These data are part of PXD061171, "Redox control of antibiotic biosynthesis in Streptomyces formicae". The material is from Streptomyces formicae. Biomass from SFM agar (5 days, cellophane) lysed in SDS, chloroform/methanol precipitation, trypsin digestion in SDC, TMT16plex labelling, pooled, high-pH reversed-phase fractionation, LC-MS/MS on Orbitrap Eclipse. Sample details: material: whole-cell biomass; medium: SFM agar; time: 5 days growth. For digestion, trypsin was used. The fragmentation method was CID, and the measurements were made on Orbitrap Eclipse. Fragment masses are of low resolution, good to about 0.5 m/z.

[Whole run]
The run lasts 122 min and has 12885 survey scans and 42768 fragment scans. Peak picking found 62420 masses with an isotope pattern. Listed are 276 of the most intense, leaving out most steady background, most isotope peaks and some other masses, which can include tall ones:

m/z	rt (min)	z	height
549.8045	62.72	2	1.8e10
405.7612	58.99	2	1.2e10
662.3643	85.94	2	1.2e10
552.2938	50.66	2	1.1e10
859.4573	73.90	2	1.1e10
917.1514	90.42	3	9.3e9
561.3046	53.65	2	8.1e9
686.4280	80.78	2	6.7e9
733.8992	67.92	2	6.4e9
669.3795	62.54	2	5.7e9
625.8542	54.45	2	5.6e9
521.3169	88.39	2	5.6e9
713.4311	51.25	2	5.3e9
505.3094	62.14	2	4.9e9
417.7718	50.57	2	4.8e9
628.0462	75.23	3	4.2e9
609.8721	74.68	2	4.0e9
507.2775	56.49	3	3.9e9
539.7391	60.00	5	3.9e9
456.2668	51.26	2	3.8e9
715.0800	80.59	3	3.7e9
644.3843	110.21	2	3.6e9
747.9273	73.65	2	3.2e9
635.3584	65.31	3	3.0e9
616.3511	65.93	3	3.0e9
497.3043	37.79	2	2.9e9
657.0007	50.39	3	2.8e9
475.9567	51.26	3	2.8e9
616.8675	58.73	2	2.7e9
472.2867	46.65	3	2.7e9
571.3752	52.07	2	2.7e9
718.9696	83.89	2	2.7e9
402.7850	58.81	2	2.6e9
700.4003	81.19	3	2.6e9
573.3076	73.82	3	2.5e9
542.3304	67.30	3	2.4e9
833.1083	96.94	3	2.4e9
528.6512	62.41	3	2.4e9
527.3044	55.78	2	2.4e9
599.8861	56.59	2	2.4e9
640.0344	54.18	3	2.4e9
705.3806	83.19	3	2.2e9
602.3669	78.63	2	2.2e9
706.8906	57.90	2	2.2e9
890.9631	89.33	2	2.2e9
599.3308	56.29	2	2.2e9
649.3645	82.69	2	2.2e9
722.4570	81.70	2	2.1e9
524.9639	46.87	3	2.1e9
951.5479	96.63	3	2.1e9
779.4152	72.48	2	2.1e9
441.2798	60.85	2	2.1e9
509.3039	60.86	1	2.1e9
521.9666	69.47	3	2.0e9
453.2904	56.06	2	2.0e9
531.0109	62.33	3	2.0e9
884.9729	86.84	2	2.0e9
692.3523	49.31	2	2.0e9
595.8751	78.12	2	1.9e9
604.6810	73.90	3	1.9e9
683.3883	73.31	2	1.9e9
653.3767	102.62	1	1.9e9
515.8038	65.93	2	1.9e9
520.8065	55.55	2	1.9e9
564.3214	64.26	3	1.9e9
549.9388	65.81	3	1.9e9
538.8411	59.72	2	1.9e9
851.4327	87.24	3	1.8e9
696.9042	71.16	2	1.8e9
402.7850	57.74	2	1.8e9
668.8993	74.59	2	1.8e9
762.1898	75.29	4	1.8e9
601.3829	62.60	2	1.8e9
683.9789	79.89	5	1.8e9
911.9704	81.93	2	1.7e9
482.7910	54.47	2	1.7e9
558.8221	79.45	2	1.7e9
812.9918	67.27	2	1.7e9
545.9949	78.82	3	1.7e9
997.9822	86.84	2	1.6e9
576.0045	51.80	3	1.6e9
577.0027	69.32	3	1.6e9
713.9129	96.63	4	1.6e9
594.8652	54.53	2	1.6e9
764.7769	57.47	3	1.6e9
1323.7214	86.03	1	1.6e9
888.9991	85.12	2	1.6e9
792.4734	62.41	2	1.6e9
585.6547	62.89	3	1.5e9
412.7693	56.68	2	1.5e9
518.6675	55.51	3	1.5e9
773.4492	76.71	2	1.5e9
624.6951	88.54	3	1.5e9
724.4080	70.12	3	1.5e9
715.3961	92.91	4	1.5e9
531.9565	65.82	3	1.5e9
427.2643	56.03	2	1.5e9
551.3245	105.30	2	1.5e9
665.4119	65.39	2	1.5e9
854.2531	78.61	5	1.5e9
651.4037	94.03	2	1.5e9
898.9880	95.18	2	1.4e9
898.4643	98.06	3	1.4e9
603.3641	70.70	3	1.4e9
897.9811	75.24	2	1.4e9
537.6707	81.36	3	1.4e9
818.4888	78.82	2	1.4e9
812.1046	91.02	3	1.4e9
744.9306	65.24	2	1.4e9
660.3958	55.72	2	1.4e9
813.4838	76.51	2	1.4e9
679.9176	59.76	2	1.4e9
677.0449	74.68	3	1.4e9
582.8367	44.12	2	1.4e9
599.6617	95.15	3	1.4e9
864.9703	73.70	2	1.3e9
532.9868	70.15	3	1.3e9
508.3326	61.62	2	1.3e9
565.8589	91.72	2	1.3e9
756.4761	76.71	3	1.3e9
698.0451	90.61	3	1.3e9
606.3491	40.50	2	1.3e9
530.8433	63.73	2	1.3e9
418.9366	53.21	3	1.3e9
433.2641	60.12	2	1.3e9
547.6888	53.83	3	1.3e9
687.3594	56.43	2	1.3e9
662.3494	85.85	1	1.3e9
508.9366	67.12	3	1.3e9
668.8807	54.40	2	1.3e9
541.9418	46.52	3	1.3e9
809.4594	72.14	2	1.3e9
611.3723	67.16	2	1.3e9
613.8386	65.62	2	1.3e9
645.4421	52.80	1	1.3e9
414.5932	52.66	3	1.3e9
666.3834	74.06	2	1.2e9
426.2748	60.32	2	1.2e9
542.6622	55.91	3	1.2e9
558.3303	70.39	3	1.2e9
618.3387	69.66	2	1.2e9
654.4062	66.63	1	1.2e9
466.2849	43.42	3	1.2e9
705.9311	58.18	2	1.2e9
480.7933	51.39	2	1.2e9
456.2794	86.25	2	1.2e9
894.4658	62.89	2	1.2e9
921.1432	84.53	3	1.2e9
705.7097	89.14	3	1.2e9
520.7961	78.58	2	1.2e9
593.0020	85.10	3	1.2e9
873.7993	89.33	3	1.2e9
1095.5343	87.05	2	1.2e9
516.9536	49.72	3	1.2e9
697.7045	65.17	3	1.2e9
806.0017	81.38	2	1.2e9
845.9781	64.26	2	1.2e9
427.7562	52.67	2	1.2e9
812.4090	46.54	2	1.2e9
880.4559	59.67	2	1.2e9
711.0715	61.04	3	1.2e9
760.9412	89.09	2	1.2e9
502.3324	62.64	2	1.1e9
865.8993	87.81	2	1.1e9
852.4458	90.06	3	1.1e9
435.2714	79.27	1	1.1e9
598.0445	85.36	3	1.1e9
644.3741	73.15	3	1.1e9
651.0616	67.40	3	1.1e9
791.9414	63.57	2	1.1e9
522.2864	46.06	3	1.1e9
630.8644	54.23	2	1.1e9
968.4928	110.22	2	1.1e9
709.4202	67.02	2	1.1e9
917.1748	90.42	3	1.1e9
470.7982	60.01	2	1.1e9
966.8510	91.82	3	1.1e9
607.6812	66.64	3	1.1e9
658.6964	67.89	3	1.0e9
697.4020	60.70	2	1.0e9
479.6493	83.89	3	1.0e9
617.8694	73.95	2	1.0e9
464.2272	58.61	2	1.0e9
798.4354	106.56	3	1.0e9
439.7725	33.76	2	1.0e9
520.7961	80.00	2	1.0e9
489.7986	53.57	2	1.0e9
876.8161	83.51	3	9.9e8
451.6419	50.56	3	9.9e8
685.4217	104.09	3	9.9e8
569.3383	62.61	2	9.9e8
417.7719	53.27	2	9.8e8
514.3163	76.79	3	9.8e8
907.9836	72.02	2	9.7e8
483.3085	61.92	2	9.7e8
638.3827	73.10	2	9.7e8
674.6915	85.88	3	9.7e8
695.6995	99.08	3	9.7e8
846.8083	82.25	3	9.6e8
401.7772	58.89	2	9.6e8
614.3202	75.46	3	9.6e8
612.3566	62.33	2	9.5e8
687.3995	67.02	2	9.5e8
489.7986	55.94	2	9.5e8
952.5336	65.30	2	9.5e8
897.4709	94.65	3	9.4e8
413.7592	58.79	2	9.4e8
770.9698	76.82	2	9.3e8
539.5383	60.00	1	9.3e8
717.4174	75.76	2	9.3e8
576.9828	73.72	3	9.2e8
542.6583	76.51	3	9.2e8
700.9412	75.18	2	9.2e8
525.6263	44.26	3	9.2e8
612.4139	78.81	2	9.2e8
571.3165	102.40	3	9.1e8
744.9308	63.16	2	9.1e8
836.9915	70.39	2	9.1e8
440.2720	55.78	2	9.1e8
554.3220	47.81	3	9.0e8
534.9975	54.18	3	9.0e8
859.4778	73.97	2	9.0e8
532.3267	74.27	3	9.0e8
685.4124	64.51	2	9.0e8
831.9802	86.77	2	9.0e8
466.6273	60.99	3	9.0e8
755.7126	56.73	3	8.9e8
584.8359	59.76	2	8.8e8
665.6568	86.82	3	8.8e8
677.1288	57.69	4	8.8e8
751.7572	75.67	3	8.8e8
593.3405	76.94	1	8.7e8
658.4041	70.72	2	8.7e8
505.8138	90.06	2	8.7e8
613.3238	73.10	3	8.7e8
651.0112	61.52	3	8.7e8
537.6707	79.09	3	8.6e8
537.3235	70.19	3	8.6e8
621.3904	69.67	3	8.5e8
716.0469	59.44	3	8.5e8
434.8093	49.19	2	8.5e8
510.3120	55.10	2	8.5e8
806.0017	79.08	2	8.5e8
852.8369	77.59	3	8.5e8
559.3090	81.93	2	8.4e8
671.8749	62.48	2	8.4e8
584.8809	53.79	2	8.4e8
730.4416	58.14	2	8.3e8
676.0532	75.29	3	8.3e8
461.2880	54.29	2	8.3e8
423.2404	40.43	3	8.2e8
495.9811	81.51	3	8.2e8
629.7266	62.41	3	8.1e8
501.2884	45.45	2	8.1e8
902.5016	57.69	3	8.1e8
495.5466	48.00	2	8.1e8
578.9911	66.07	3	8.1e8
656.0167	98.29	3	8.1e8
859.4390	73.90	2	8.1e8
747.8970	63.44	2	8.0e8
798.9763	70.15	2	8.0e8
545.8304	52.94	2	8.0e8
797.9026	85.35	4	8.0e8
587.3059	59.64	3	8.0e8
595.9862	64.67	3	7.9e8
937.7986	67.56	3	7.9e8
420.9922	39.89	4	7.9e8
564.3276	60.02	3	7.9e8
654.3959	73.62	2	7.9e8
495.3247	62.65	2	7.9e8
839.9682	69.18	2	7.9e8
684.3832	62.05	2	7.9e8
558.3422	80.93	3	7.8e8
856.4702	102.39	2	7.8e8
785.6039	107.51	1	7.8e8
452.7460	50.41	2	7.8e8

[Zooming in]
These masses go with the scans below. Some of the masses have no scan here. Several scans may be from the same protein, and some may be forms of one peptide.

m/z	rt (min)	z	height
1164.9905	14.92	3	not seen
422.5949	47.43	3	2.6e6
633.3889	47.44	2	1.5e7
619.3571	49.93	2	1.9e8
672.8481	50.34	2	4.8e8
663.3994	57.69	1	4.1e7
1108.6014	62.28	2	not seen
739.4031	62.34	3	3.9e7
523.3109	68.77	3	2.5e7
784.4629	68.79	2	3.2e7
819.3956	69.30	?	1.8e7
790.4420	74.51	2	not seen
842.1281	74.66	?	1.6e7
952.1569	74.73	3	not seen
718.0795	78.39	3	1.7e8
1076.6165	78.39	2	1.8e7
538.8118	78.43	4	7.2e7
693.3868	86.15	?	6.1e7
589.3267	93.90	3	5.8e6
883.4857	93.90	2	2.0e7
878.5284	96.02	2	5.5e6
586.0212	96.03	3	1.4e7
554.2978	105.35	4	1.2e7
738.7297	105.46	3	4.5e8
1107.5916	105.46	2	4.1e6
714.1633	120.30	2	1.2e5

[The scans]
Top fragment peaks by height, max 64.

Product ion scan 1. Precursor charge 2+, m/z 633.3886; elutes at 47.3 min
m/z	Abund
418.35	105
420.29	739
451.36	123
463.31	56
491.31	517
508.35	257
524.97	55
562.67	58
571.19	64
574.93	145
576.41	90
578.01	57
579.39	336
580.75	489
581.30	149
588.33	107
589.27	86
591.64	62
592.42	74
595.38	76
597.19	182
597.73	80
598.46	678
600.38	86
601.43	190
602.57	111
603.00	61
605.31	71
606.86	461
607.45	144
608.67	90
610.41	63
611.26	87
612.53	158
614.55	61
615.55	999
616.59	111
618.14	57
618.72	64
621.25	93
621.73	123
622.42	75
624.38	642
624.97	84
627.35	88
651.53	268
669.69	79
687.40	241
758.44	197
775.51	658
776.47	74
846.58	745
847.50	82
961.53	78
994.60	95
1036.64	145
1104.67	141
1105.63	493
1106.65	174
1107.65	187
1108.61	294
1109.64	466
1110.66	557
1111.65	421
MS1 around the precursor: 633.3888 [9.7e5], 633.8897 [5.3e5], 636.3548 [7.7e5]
Peaks accounted for:
- 451.36: y1
- 508.35: y2
- 579.39: y3
- 775.51: y5
- 846.58: y6
- 420.29: b1
- 491.31: b2
- 588.33: b3
- 687.40: b4
- 758.44: b5
- 463.31: a2
- 624.38: parent-18^2
- 776.47: y5+i
- 847.50: y6+i
Interpretation: (tmtpro)-DAPVAGK(tmtpro)
P(correct): 0.99
Source protein: phosphoenolpyruvate--glycerone phosphotransferase (KY5_0811, A0A291Q277)

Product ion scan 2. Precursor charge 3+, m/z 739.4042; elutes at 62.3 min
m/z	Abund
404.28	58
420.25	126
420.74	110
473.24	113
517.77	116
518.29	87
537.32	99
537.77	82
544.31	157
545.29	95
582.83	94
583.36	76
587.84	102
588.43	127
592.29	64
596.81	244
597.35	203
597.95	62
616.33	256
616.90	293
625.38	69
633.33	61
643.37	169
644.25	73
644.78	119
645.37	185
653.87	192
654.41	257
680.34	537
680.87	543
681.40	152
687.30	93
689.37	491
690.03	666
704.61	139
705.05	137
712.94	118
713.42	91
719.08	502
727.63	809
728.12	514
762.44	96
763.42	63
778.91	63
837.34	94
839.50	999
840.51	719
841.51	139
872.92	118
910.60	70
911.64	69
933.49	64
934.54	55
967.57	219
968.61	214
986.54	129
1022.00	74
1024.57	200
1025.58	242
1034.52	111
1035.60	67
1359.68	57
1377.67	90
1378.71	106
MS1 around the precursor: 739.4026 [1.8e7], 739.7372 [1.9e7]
Peaks accounted for:
- 473.24: y4
- 544.31: y5
- 643.37: y6
- 839.50: y8
- 420.25: y8^2
- 910.60: y9
- 967.57: y10
- 1024.57: y11
- 592.29: y13^2
- 727.63: y17^2
- 404.28: b1
- 633.33: b4
- 762.44: b5
- 933.49: b8
- 1034.52: b9
- 596.81: b11^2
- 653.87: b13^2
- 1377.67: b14
- 689.37: b14^2
- 872.92: b18^2
- 1022.00: b21^2
- 582.83: y13-18^2
- 719.08: y17-18^2
- 587.84: b11-18^2
- 644.78: b13-18^2
- 1359.68: b14-18
- 680.34: b14-18^2
- 616.33: b12-18^2 or b4-17
- 644.25: y6+i
- 1035.60: b9+i
Interpretation: (tmtpro)-VTAGEGGGTGTGGAPVVANIAR
P(correct): 0.99
Source protein: Cell division protein FtsZ (ftsZ, A0A291Q5K3)

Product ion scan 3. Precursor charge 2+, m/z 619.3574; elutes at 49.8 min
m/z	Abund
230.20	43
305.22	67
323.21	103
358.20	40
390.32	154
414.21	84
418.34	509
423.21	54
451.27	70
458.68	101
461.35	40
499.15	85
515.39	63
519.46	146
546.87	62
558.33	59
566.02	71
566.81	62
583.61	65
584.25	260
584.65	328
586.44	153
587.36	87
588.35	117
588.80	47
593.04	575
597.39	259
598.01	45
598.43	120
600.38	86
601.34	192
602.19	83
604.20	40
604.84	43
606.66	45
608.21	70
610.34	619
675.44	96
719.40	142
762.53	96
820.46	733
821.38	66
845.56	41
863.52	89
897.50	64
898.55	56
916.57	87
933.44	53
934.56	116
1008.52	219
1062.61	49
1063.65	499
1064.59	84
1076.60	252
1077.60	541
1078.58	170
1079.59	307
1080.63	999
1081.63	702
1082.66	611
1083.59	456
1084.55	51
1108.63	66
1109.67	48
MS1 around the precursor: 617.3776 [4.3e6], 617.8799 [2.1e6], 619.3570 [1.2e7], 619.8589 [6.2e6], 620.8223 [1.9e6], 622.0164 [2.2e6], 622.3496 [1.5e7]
Peaks accounted for:
- 719.40: y7
- 820.46: y8
- 418.34: b1
- 519.46: b2
- 675.44: b4
- 762.53: b5
- 863.52: b6
- 934.56: b7
- 1063.65: b8
- 358.20: y3-17
- 600.38: b3-18
- 845.56: b6-18
- 916.57: b7-18
- 390.32: a1
- 610.34: parent-18^2
- 821.38: y8+i
- 1064.59: b8+i
Interpretation: (tmtpro)-ITVGSTAER
P(correct): 0.99
Source protein: Phosphoenolpyruvate-protein phosphotransferase (KY5_1120, A0A291Q3P3)

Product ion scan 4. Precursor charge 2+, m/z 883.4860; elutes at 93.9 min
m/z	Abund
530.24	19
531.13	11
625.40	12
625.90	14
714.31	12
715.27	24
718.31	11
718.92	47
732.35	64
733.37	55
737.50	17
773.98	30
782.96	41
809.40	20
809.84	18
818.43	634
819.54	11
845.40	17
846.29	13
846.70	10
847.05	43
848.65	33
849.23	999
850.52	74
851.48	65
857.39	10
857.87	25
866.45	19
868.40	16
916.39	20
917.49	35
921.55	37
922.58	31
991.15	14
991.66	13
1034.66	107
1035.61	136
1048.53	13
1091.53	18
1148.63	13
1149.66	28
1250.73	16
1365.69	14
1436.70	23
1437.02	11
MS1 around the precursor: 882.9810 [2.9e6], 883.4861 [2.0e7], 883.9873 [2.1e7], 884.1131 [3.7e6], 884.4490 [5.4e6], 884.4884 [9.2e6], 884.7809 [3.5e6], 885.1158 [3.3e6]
Peaks accounted for:
- 732.35: y7
- 916.39: y9
- 850.52: b5
- 921.55: b6
- 1034.66: b7
- 715.27: y7-17
Interpretation: (tmtpro)-GVEFIAINTDAQAL
P(correct): 0.90
Source protein: Cell division protein FtsZ (ftsZ, A0A291Q5K3)

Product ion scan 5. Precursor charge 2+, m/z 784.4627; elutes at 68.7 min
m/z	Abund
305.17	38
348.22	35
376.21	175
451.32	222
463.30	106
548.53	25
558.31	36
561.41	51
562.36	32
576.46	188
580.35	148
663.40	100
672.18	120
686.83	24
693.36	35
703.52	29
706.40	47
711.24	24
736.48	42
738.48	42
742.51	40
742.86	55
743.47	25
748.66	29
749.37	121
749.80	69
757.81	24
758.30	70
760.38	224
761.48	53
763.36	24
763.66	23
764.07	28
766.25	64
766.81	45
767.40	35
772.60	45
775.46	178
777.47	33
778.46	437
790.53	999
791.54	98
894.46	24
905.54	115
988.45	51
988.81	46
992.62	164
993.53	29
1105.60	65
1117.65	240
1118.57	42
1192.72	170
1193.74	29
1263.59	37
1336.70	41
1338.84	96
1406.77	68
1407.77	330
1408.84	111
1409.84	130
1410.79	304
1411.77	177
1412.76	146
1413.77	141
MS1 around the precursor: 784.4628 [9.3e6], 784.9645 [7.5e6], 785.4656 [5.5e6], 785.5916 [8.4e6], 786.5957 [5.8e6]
Peaks accounted for:
- 451.32: y1
- 580.35: y2
- 693.36: y3
- 790.53: y4
- 905.54: y5
- 992.62: y6
- 1105.60: y7
- 1192.72: y8
- 376.21: b1
- 463.30: b2
- 576.46: b3
- 663.40: b4
- 778.46: b5
- 988.45: b7
- 1117.65: b8
- 772.60: y4-18
- 558.31: b3-18
- 760.38: b5-18
- 348.22: a1
- 548.53: a3
- 775.46: parent-18^2
- 761.48: b5-18+i
- 791.54: y4+i
- 993.53: y6+i
- 1118.57: b8+i
- 1193.74: y8+i
Interpretation: (tmtpro)-ASLSDPLEK(tmtpro)
P(correct): 0.99
Source protein: Cystathionine beta-synthase (KY5_3275c, A0A291Q9Y4)

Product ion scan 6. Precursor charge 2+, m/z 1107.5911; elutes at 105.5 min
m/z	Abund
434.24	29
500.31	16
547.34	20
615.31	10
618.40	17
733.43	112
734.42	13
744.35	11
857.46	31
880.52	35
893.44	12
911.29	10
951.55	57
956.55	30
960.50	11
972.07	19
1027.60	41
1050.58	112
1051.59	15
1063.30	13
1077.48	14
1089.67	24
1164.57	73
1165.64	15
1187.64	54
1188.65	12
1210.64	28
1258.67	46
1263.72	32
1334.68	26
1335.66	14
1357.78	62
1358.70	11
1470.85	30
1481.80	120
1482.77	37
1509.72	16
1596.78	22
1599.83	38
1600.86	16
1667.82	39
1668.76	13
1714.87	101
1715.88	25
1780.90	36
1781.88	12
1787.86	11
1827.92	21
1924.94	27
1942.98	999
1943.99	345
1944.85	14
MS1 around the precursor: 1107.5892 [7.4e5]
Peaks accounted for:
- 500.31: y4
- 615.31: y5
- 744.35: y6
- 857.46: y7
- 956.55: y8
- 1027.60: y9
- 1164.57: y10
- 1263.72: y11
- 1334.68: y12
- 1481.80: y13
- 1596.78: y14
- 1667.82: y15
- 1780.90: y16
- 434.24: b1
- 547.34: b2
- 618.40: b3
- 733.43: b4
- 880.52: b5
- 951.55: b6
- 1050.58: b7
- 1187.64: b8
- 1258.67: b9
- 1357.78: b10
- 1470.85: b11
- 1599.83: b12
- 1714.87: b13
- 1827.92: b14
- 1942.98: b15
- 1924.94: b15-18
- 734.42: b4+i
- 1051.59: b7+i
- 1165.64: y10+i
- 1188.65: b8+i
- 1335.66: y12+i
- 1358.70: b10+i
- 1482.77: y13+i
- 1600.86: b12+i
- 1668.76: y15+i
- 1715.88: b13+i
- 1781.88: y16+i
- 1943.99: b15+i
Interpretation: (tmtpro)-EIADFAVHAVLEDLDPR
P(correct): 0.99
Source protein: phosphoenolpyruvate--glycerone phosphotransferase (KY5_0811, A0A291Q277)

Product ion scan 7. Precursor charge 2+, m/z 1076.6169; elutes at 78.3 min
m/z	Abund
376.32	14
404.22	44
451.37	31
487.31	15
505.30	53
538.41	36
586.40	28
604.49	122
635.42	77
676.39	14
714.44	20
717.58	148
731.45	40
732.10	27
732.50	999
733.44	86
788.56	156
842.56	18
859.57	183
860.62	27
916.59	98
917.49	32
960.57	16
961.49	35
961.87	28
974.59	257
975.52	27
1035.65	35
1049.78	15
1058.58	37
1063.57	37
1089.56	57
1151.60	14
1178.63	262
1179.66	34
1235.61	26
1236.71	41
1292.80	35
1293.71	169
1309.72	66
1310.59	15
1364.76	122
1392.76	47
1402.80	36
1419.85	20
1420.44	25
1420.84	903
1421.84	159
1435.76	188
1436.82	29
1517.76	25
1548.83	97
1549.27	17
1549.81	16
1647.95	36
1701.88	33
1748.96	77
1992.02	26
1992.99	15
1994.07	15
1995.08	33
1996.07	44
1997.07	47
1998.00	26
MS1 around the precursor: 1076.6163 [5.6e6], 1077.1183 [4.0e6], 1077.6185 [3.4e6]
Peaks accounted for:
- 451.37: y1
- 538.41: y2
- 635.42: y3
- 732.50: y4
- 974.59: y7
- 1089.56: y8
- 1236.71: y9
- 1293.71: y10
- 1364.76: y11
- 1435.76: y12
- 1548.83: y13
- 1647.95: y14
- 1748.96: y15
- 404.22: b1
- 505.30: b2
- 604.49: b3
- 717.58: b4
- 788.56: b5
- 859.57: b6
- 916.59: b7
- 1063.57: b8
- 1178.63: b9
- 1235.61: b10
- 1292.80: b11
- 1420.84: b12
- 1517.76: b13
- 1701.88: b15
- 714.44: y4-18
- 487.31: b2-18
- 586.40: b3-18
- 1402.80: b12-18
- 376.32: a1
- 1035.65: a8
- 1392.76: a12
- 733.44: y4+i
- 975.52: y7+i
- 1179.66: b9+i
- 1421.84: b12+i
- 1436.82: y12+i
Interpretation: (tmtpro)-VTVIAAGFDGGQPPSK(tmtpro)
P(correct): 0.99
Source protein: Cell division protein FtsZ (ftsZ, A0A291Q5K3)

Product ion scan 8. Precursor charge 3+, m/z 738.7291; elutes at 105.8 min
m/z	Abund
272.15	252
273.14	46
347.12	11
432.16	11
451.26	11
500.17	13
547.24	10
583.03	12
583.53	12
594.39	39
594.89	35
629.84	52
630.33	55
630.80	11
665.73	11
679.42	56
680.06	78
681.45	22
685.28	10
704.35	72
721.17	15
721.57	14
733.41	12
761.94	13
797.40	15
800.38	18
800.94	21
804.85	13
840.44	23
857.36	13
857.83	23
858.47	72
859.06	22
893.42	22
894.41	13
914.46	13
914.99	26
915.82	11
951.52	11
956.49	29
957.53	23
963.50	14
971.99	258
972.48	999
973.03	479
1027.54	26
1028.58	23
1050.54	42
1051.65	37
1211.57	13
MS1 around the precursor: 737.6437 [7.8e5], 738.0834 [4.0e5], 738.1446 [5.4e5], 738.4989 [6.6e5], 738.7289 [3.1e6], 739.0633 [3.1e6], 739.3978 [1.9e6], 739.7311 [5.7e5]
Same neutral mass as scan 6, in a different charge state and at about the same time. The peaks in common include that scan's b7, y8 and y9.
Peaks accounted for:
- 272.15: y2
- 956.49: y8
- 1027.54: y9
- 1050.54: b7
- 630.33: b9^2
- 679.42: b10^2
- 857.83: b13^2
- 914.99: b14^2
- 972.48: b15^2
- 840.44: y7-17
- 957.53: y8+i
Interpretation: (tmtpro)-EIADFAVHAVLEDLDPR
P(correct): 0.99
Source protein: phosphoenolpyruvate--glycerone phosphotransferase (KY5_0811, A0A291Q277)

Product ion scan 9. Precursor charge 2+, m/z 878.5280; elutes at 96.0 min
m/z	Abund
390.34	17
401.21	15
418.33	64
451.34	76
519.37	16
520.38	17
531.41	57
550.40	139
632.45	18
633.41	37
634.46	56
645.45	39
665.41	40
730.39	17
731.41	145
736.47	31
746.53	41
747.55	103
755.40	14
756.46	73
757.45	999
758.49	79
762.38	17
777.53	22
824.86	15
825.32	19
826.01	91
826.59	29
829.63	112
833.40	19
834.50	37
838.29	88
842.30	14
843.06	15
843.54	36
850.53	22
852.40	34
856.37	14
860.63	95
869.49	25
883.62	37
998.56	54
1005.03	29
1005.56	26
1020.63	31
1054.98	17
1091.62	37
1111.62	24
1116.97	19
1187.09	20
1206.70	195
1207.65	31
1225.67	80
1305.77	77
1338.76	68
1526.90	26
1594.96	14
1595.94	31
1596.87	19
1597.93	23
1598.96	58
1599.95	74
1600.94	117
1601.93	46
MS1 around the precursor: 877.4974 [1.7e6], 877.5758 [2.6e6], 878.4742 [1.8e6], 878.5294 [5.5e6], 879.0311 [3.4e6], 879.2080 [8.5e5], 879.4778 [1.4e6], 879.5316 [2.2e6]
Peaks accounted for:
- 451.34: y1
- 550.40: y2
- 665.41: y3
- 736.47: y4
- 883.62: y5
- 998.56: y6
- 1111.62: y7
- 1225.67: y8
- 1338.76: y9
- 418.33: b1
- 531.41: b2
- 645.45: b3
- 758.49: b4
- 1020.63: b6
- 1091.62: b7
- 1206.70: b8
- 1305.77: b9
- 390.34: a1
- 869.49: parent-18^2
Interpretation: (tmtpro)-LINLDFADVK(tmtpro)
P(correct): 0.99
Source protein: Cell division protein FtsZ (ftsZ, A0A291Q5K3)

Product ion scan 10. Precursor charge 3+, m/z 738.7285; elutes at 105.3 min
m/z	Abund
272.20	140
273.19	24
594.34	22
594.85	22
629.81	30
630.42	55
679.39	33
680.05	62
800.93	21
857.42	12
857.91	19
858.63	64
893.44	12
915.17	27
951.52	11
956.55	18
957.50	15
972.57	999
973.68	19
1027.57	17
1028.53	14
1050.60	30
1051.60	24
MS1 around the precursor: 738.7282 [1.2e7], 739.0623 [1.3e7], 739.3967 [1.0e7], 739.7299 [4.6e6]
The same precursor as scan 8. Shared peaks include scan 8's b7, b10^2, y2, y8 and y9.
Peaks accounted for:
- 272.20: y2
- 857.42: y7
- 956.55: y8
- 1027.57: y9
- 951.52: b6
- 1050.60: b7
- 629.81: b9^2
- 679.39: b10^2
- 800.93: b12^2
- 1028.53: y9+i
- 1051.60: b7+i
Interpretation: (tmtpro)-EIADFAVHAVLEDLDPR
P(correct): 0.99
Source protein: phosphoenolpyruvate--glycerone phosphotransferase (KY5_0811, A0A291Q277)

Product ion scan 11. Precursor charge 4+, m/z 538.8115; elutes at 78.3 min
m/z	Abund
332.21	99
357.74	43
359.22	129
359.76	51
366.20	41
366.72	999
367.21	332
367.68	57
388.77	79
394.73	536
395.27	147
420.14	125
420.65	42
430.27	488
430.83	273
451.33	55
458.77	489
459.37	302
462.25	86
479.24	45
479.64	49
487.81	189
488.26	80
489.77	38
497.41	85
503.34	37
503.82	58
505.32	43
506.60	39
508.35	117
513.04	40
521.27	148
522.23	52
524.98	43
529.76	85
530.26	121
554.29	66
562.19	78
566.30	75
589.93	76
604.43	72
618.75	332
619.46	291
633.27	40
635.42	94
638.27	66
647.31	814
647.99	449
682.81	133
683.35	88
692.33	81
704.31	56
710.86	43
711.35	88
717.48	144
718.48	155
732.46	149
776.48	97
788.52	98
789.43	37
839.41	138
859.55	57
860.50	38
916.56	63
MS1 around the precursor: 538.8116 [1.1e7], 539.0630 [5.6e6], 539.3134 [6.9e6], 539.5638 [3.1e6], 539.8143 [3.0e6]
Same neutral mass as scan 7, at another charge and at about the same time. Shared peaks include scan 7's b3, b4, b5, b6, b7, y1, y3 and y4.
Peaks accounted for:
- 451.33: y1
- 635.42: y3
- 732.46: y4
- 366.72: y4^2
- 459.37: y6^2
- 487.81: y7^2
- 682.81: y11^2
- 718.48: y12^2
- 505.32: b2
- 604.43: b3
- 717.48: b4
- 788.52: b5
- 859.55: b6
- 916.56: b7
- 589.93: b9^2
- 711.35: b12^2
- 521.27: y2-17
- 618.75: y9^2 or b10^2
- 647.31: y10^2 or b11^2
- 522.23: y2-17+i
- 789.43: b5+i
Interpretation: (tmtpro)-VTVIAAGFDGGQPPSK(tmtpro)
P(correct): 0.99
Source protein: Cell division protein FtsZ (ftsZ, A0A291Q5K3)

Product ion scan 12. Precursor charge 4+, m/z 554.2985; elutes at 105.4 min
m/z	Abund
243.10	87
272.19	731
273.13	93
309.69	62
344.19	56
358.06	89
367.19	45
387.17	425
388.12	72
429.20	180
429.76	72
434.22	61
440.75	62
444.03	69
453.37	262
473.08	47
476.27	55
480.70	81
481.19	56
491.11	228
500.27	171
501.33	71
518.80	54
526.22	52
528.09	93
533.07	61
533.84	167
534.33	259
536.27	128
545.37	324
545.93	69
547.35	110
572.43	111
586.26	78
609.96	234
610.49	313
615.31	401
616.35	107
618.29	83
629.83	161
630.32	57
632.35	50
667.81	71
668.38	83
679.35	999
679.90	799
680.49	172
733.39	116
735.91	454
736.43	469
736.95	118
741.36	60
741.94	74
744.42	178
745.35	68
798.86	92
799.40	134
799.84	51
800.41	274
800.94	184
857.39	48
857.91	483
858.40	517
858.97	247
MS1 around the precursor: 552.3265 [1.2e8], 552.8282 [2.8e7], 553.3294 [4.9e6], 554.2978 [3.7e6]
Same neutral mass as scan 10, at another charge and at about the same time. The peaks in common include that scan's b9^2, b10^2, y2 and y7.
Peaks accounted for:
- 272.19: y2
- 387.17: y3
- 500.27: y4
- 615.31: y5
- 744.42: y6
- 857.39: y7
- 429.20: y7^2
- 632.35: y11^2
- 667.81: y12^2
- 741.36: y13^2
- 799.40: y14^2
- 434.22: b1
- 547.35: b2
- 618.29: b3
- 733.39: b4
- 629.83: b9^2
- 679.35: b10^2
- 735.91: b11^2
- 800.41: b12^2
- 858.40: b13^2
- 388.12: y3+i
- 501.33: y4+i
- 616.35: y5+i
- 745.35: y6+i
Interpretation: (tmtpro)-EIADFAVHAVLEDLDPR
P(correct): 0.99
Source protein: phosphoenolpyruvate--glycerone phosphotransferase (KY5_0811, A0A291Q277)

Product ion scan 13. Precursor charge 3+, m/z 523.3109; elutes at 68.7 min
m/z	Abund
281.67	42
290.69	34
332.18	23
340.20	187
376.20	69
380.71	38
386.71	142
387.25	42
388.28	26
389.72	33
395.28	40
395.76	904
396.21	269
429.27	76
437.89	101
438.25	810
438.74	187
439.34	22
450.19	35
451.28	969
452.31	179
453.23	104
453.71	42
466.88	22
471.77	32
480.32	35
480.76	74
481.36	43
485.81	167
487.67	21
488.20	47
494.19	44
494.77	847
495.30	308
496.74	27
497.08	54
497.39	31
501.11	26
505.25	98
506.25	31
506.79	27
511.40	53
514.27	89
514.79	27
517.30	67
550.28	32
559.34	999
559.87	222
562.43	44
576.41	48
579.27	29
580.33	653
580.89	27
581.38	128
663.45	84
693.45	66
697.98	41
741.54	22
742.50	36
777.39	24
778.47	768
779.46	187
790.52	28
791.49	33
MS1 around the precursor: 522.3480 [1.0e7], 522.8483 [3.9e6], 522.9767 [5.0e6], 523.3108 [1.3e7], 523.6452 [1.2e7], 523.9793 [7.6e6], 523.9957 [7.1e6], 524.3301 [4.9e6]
Same neutral mass as scan 5, in a different charge state and at about the same time. Recurring here: scan 5's b1, b3, b4, b5, y1, y2, y3 and y4.
Peaks accounted for:
- 451.28: y1
- 580.33: y2
- 693.45: y3
- 790.52: y4
- 395.76: y4^2
- 496.74: y6^2
- 376.20: b1
- 576.41: b3
- 663.45: b4
- 778.47: b5
- 438.25: b6^2
- 494.77: b7^2
- 559.34: b8^2
- 386.71: y4-18^2
- 485.81: b7-18^2
- 452.31: y1+i
- 779.46: b5+i
Interpretation: (tmtpro)-ASLSDPLEK(tmtpro)
P(correct): 0.99
Source protein: Cystathionine beta-synthase (KY5_3275c, A0A291Q9Y4)

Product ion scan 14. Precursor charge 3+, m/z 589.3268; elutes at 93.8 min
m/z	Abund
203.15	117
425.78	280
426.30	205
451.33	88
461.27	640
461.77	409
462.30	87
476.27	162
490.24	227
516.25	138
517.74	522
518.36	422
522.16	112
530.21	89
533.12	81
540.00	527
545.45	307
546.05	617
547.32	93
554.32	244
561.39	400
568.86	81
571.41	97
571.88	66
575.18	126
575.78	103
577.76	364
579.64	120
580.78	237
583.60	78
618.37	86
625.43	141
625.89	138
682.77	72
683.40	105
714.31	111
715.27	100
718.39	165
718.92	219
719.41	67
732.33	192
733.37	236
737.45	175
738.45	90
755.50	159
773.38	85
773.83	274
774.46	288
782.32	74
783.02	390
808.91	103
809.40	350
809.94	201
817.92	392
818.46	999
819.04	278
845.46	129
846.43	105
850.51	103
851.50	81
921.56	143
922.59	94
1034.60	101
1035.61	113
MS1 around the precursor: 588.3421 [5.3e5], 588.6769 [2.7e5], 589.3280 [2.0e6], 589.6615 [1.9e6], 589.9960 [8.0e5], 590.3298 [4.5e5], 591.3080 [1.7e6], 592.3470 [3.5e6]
The same neutral mass as scan 4, in a different charge state and at about the same time. The peaks in common include that scan's b5, b6, b7 and y7.
Peaks accounted for:
- 203.15: y2
- 618.37: y6
- 732.33: y7
- 845.46: y8
- 737.45: b4
- 850.51: b5
- 921.56: b6
- 1034.60: b7
- 575.18: b8^2
- 625.43: b9^2
- 817.92: b13^2
- 773.83: b12-18^2
- 809.40: b13-18^2
- 517.74: b7^2 or y5
- 583.60: parent-18^3
- 738.45: b4+i
- 922.59: b6+i
Interpretation: (tmtpro)-GVEFIAINTDAQAL
P(correct): 0.90
Source protein: Cell division protein FtsZ (ftsZ, A0A291Q5K3)

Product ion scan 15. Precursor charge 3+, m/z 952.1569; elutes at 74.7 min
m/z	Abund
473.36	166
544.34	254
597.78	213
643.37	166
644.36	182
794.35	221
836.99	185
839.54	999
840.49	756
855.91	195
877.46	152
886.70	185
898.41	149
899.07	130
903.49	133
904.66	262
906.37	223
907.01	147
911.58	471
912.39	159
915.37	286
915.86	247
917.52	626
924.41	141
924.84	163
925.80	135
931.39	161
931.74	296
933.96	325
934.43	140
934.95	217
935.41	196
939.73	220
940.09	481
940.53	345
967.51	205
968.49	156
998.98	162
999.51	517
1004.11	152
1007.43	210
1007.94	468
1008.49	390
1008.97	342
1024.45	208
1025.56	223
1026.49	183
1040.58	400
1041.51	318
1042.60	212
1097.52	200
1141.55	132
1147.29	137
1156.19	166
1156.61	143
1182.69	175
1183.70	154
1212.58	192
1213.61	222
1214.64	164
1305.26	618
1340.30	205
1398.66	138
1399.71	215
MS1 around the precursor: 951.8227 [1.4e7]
Peaks accounted for:
- 473.36: y4
- 544.34: y5
- 643.37: y6
- 839.54: y8
- 967.51: y10
- 1024.45: y11
- 1182.69: y13
- 907.01: y21^2
- 794.35: b5
- 1040.58: b7
- 1141.55: b8
- 1212.58: b9
- 1398.66: b11
- 1007.94: b20^2
- 968.49: y10+i
- 1041.51: b7+i
- 1183.70: y13+i
Interpretation: (tmtpro)-GADM(ox)VFVTAGEGGGTGTGGAPVVANIAR picked at isotope +2
P(correct): 0.90
Source protein: Cell division protein FtsZ (ftsZ, A0A291Q5K3)

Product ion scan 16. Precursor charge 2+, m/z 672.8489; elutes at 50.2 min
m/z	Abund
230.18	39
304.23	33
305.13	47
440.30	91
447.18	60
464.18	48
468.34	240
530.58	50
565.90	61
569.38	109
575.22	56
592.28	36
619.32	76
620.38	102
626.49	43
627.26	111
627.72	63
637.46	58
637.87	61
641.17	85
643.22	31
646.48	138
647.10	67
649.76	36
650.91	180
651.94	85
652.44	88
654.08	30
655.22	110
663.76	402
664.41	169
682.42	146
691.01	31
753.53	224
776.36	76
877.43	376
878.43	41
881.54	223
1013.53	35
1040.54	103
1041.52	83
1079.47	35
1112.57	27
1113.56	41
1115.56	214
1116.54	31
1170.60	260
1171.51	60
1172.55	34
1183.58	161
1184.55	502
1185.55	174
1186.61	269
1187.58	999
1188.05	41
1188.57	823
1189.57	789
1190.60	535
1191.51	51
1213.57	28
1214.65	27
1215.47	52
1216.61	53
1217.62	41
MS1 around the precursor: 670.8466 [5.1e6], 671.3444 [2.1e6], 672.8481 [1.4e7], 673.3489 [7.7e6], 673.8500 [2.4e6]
Peaks accounted for:
- 304.23: y2
- 464.18: y3
- 592.28: y4
- 776.36: y6
- 877.43: y7
- 468.34: b1
- 569.38: b2
- 682.42: b3
- 753.53: b4
- 881.54: b5
- 1170.60: b7
- 447.18: y3-17
- 575.22: y4-17
- 440.30: a1
- 663.76: parent-18^2
- 878.43: y7+i
- 1171.51: b7+i
Interpretation: (tmtpro)-YTLAQC(cam)ER
P(correct): 0.99
Source protein: Phosphoenolpyruvate-protein phosphotransferase (KY5_1120, A0A291Q3P3)

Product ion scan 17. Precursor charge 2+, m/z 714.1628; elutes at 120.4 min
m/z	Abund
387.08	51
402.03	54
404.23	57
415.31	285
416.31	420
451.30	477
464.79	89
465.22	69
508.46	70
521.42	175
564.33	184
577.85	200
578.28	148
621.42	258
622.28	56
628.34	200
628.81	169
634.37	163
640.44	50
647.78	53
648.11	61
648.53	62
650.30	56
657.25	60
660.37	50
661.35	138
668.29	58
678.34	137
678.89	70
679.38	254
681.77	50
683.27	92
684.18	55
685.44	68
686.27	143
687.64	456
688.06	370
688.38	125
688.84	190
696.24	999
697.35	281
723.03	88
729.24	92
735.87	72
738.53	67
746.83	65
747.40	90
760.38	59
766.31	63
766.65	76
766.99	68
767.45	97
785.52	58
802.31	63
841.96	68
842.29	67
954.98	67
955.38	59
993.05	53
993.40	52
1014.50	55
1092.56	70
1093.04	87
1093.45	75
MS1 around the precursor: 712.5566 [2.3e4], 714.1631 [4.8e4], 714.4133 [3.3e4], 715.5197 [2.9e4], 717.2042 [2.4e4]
Peaks accounted for: nothing assigned
Interpretation: no peptide assigned

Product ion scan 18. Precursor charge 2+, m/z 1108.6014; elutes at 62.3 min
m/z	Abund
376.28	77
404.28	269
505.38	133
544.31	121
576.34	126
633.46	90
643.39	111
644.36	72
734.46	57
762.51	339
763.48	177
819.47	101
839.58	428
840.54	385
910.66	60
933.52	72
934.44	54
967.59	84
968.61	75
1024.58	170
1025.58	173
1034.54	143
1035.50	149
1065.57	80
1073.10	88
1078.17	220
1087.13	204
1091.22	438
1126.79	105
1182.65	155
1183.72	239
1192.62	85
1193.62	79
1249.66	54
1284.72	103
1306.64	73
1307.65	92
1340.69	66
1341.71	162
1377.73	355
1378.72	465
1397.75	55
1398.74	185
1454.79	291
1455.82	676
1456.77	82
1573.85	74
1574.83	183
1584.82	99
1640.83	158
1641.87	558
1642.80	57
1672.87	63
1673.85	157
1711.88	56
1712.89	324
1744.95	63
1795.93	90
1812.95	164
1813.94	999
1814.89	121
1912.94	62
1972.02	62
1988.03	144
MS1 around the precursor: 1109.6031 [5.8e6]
Same neutral mass as scan 2, in a different charge state and at about the same time. The peaks in common include scan 2's b9, b14, y5, y6, y8, y9, y10 and y11.
Peaks accounted for:
- 544.31: y5
- 643.39: y6
- 839.58: y8
- 910.66: y9
- 967.59: y10
- 1024.58: y11
- 1182.65: y13
- 1340.69: y15
- 1397.75: y16
- 1454.79: y17
- 1640.83: y19
- 1711.88: y20
- 1812.95: y21
- 404.28: b1
- 505.38: b2
- 576.34: b3
- 633.46: b4
- 762.51: b5
- 819.47: b6
- 933.52: b8
- 1034.54: b9
- 1192.62: b11
- 1249.66: b12
- 1306.64: b13
- 1377.73: b14
- 1573.85: b16
- 1672.87: b17
- 1795.93: y21-17
- 376.28: a1
- 734.46: a5
- 763.48: b5+i
- 934.44: b8+i
- 1193.62: b11+i
Interpretation: (tmtpro)-VTAGEGGGTGTGGAPVVANIAR
P(correct): 0.99
Source protein: Cell division protein FtsZ (ftsZ, A0A291Q5K3)

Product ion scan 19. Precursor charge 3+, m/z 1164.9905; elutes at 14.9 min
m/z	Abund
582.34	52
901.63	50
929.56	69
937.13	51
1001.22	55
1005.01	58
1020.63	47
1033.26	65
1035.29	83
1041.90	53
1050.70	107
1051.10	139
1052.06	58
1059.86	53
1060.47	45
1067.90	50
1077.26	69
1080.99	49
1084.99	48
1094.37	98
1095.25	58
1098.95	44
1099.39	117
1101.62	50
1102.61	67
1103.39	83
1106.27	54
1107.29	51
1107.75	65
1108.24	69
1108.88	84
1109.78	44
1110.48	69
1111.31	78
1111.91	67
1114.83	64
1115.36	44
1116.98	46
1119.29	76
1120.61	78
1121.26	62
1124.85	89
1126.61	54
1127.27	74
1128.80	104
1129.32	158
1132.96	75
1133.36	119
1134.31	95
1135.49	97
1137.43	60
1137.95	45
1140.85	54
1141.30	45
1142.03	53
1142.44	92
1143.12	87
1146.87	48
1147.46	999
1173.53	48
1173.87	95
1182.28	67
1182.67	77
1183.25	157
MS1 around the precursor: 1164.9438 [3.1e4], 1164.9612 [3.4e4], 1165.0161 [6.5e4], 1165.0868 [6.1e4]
Peaks accounted for: nothing assigned
Interpretation: unidentified

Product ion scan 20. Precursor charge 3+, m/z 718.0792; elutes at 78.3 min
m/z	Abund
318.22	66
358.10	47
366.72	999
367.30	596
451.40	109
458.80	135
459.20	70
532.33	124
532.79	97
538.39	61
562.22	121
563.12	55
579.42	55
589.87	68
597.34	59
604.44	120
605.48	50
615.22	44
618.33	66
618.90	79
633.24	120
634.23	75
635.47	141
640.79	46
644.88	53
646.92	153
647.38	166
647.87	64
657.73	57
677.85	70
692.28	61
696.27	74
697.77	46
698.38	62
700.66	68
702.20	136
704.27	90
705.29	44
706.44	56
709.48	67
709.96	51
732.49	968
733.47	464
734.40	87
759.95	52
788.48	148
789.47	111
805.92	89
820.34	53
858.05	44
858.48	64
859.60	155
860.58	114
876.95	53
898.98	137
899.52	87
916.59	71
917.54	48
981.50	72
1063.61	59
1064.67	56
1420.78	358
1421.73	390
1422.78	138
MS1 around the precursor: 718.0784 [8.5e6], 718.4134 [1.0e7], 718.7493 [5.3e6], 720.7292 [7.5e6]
Same neutral mass as scan 11, at another charge and at about the same time. Shared peaks include scan 11's b5, b6, b7, b9^2, y1, y3, y4 and y4^2.
Peaks accounted for:
- 451.40: y1
- 538.39: y2
- 635.47: y3
- 318.22: y3^2
- 732.49: y4
- 366.72: y4^2
- 860.58: y5
- 604.44: b3
- 788.48: b5
- 859.60: b6
- 916.59: b7
- 458.80: b7^2
- 1063.61: b8
- 532.33: b8^2
- 589.87: b9^2
- 646.92: b11^2
- 1420.78: b12
- 899.52: y6-18
- 709.48: y12-18^2
- 702.20: b12-18^2
- 605.48: b3+i
- 733.47: y4+i
- 1421.73: b12+i
Interpretation: (tmtpro)-VTVIAAGFDGGQPPSK(tmtpro)
P(correct): 0.99
Source protein: Cell division protein FtsZ (ftsZ, A0A291Q5K3)

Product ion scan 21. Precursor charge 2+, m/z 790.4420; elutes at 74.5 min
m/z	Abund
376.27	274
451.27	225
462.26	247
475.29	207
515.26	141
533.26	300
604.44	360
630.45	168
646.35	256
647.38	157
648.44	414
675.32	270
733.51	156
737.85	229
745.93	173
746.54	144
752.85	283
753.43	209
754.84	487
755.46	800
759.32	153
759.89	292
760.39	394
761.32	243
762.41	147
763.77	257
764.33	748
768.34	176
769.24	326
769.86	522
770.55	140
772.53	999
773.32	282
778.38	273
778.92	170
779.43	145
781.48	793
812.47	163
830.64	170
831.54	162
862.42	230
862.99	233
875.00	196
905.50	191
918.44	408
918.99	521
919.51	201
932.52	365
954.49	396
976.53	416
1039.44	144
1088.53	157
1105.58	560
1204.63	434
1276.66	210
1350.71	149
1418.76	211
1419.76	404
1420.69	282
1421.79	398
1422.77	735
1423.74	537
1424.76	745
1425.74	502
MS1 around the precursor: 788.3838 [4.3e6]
Peaks accounted for:
- 648.44: y6
- 905.50: y9
- 976.53: y10
- 1105.58: y11
- 1204.63: y12
- 376.27: b1
- 475.29: b2
- 604.44: b3
- 675.32: b4
- 932.52: b7
- 1088.53: b9 or y11-17
- 781.48: parent-18^2
Interpretation: (tmtpro)-AVEAGAEGVGLFR
P(correct): 0.99
Source protein: Phosphoenolpyruvate-protein phosphotransferase (KY5_1120, A0A291Q3P3)

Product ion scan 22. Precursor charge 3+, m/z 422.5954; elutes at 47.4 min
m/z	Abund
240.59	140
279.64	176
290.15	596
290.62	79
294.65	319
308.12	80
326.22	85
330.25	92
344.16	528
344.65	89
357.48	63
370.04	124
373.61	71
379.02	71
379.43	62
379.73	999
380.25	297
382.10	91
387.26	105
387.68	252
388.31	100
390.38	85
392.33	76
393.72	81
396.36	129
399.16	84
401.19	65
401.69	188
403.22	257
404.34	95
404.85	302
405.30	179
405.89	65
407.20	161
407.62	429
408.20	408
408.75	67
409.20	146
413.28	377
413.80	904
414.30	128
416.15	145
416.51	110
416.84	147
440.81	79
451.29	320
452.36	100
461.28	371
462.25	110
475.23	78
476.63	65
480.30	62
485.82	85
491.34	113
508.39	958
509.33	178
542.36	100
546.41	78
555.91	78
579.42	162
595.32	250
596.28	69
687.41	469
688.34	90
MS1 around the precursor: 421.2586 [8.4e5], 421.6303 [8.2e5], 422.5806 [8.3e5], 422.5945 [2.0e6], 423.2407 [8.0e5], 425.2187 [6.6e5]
Same neutral mass as scan 1, in a different charge state and at about the same time. Recurring here: that scan's b2, b4, y1, y2 and y3.
Peaks accounted for:
- 451.29: y1
- 508.39: y2
- 579.42: y3
- 491.34: b2
- 687.41: b4
- 344.16: b4^2
- 379.73: b5^2
- 408.20: b6^2
- 392.33: a1
- 416.84: parent-18^3
- 452.36: y1+i
- 509.33: y2+i
- 688.34: b4+i
Interpretation: (tmtpro)-DAPVAGK(tmtpro)
P(correct): 0.95
Source protein: phosphoenolpyruvate--glycerone phosphotransferase (KY5_0811, A0A291Q277)

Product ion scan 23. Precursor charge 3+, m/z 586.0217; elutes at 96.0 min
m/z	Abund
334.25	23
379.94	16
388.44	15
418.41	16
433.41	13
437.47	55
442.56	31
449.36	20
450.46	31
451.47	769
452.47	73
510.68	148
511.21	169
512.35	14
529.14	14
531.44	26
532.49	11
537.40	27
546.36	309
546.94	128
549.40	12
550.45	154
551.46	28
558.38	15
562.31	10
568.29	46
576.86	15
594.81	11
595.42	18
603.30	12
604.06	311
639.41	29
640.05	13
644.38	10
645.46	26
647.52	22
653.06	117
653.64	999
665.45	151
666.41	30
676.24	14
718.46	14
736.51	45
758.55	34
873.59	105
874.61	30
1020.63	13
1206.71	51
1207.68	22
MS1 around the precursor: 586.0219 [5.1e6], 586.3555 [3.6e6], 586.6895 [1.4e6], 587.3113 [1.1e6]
Same neutral mass as scan 9, at another charge and at about the same time. Shared peaks include scan 9's b3, b4, b6, b8, y1, y2, y3 and y4.
Peaks accounted for:
- 451.47: y1
- 550.45: y2
- 665.45: y3
- 736.51: y4
- 442.56: y5^2
- 531.44: b2
- 645.46: b3
- 758.55: b4
- 873.59: b5
- 437.47: b5^2
- 1020.63: b6
- 511.21: b6^2
- 546.36: b7^2
- 1206.71: b8
- 604.06: b8^2
- 653.64: b9^2
- 647.52: y3-18
- 537.40: b7-18^2
- 452.47: y1+i
- 551.46: y2+i
- 666.41: y3+i
- 874.61: b5+i
Interpretation: (tmtpro)-LINLDFADVK(tmtpro)
P(correct): 0.99
Source protein: Cell division protein FtsZ (ftsZ, A0A291Q5K3)

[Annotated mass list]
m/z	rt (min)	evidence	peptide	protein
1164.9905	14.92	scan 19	unknown	-
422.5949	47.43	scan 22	(tmtpro)-DAPVAGK(tmtpro)	phosphoenolpyruvate--glycerone phosphotransferase (A0A291Q277)
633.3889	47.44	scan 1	(tmtpro)-DAPVAGK(tmtpro)	phosphoenolpyruvate--glycerone phosphotransferase (A0A291Q277)
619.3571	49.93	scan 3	(tmtpro)-ITVGSTAER	Phosphoenolpyruvate-protein phosphotransferase (A0A291Q3P3)
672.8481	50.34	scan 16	(tmtpro)-YTLAQC(cam)ER	Phosphoenolpyruvate-protein phosphotransferase (A0A291Q3P3)
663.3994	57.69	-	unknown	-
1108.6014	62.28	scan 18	(tmtpro)-VTAGEGGGTGTGGAPVVANIAR	ftsZ
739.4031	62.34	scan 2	(tmtpro)-VTAGEGGGTGTGGAPVVANIAR	ftsZ
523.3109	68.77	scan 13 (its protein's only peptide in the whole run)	(tmtpro)-ASLSDPLEK(tmtpro)	Cystathionine beta-synthase (A0A291Q9Y4) (rests on one peptide)
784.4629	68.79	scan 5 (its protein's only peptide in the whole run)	(tmtpro)-ASLSDPLEK(tmtpro)	Cystathionine beta-synthase (A0A291Q9Y4) (rests on one peptide)
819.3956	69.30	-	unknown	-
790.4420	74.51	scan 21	(tmtpro)-AVEAGAEGVGLFR	Phosphoenolpyruvate-protein phosphotransferase (A0A291Q3P3)
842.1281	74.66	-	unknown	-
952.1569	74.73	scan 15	(tmtpro)-GADM(ox)VFVTAGEGGGTGTGGAPVVANIAR picked at isotope +2	ftsZ
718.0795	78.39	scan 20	(tmtpro)-VTVIAAGFDGGQPPSK(tmtpro)	ftsZ
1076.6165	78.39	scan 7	(tmtpro)-VTVIAAGFDGGQPPSK(tmtpro)	ftsZ
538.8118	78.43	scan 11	(tmtpro)-VTVIAAGFDGGQPPSK(tmtpro)	ftsZ
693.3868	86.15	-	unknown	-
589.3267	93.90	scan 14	(tmtpro)-GVEFIAINTDAQAL	ftsZ
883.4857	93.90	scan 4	(tmtpro)-GVEFIAINTDAQAL	ftsZ
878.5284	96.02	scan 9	(tmtpro)-LINLDFADVK(tmtpro)	ftsZ
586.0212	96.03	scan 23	(tmtpro)-LINLDFADVK(tmtpro)	ftsZ
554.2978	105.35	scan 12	(tmtpro)-EIADFAVHAVLEDLDPR	phosphoenolpyruvate--glycerone phosphotransferase (A0A291Q277)
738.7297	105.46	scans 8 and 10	(tmtpro)-EIADFAVHAVLEDLDPR	phosphoenolpyruvate--glycerone phosphotransferase (A0A291Q277)
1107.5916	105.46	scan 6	(tmtpro)-EIADFAVHAVLEDLDPR	phosphoenolpyruvate--glycerone phosphotransferase (A0A291Q277)
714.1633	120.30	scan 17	unknown	-

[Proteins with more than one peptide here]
- Scans 1, 6, 8, 10, 12 and 22: 2 peptides of phosphoenolpyruvate--glycerone phosphotransferase (KY5_0811, A0A291Q277). These scans cover residues 39-45 and 233-249 of its 330 residues.
- Scans 2, 4, 7, 9, 11, 14, 15, 18, 20 and 23: 5 peptides of Cell division protein FtsZ (ftsZ, A0A291Q5K3). These scans cover residues 34-47, 92-119, 203-212 and 305-320 of its 406 residues.
- Scans 3, 16 and 21: 3 peptides of Phosphoenolpyruvate-protein phosphotransferase (KY5_1120, A0A291Q3P3). These scans cover residues 92-100, 276-288 and 524-531 of its 556 residues.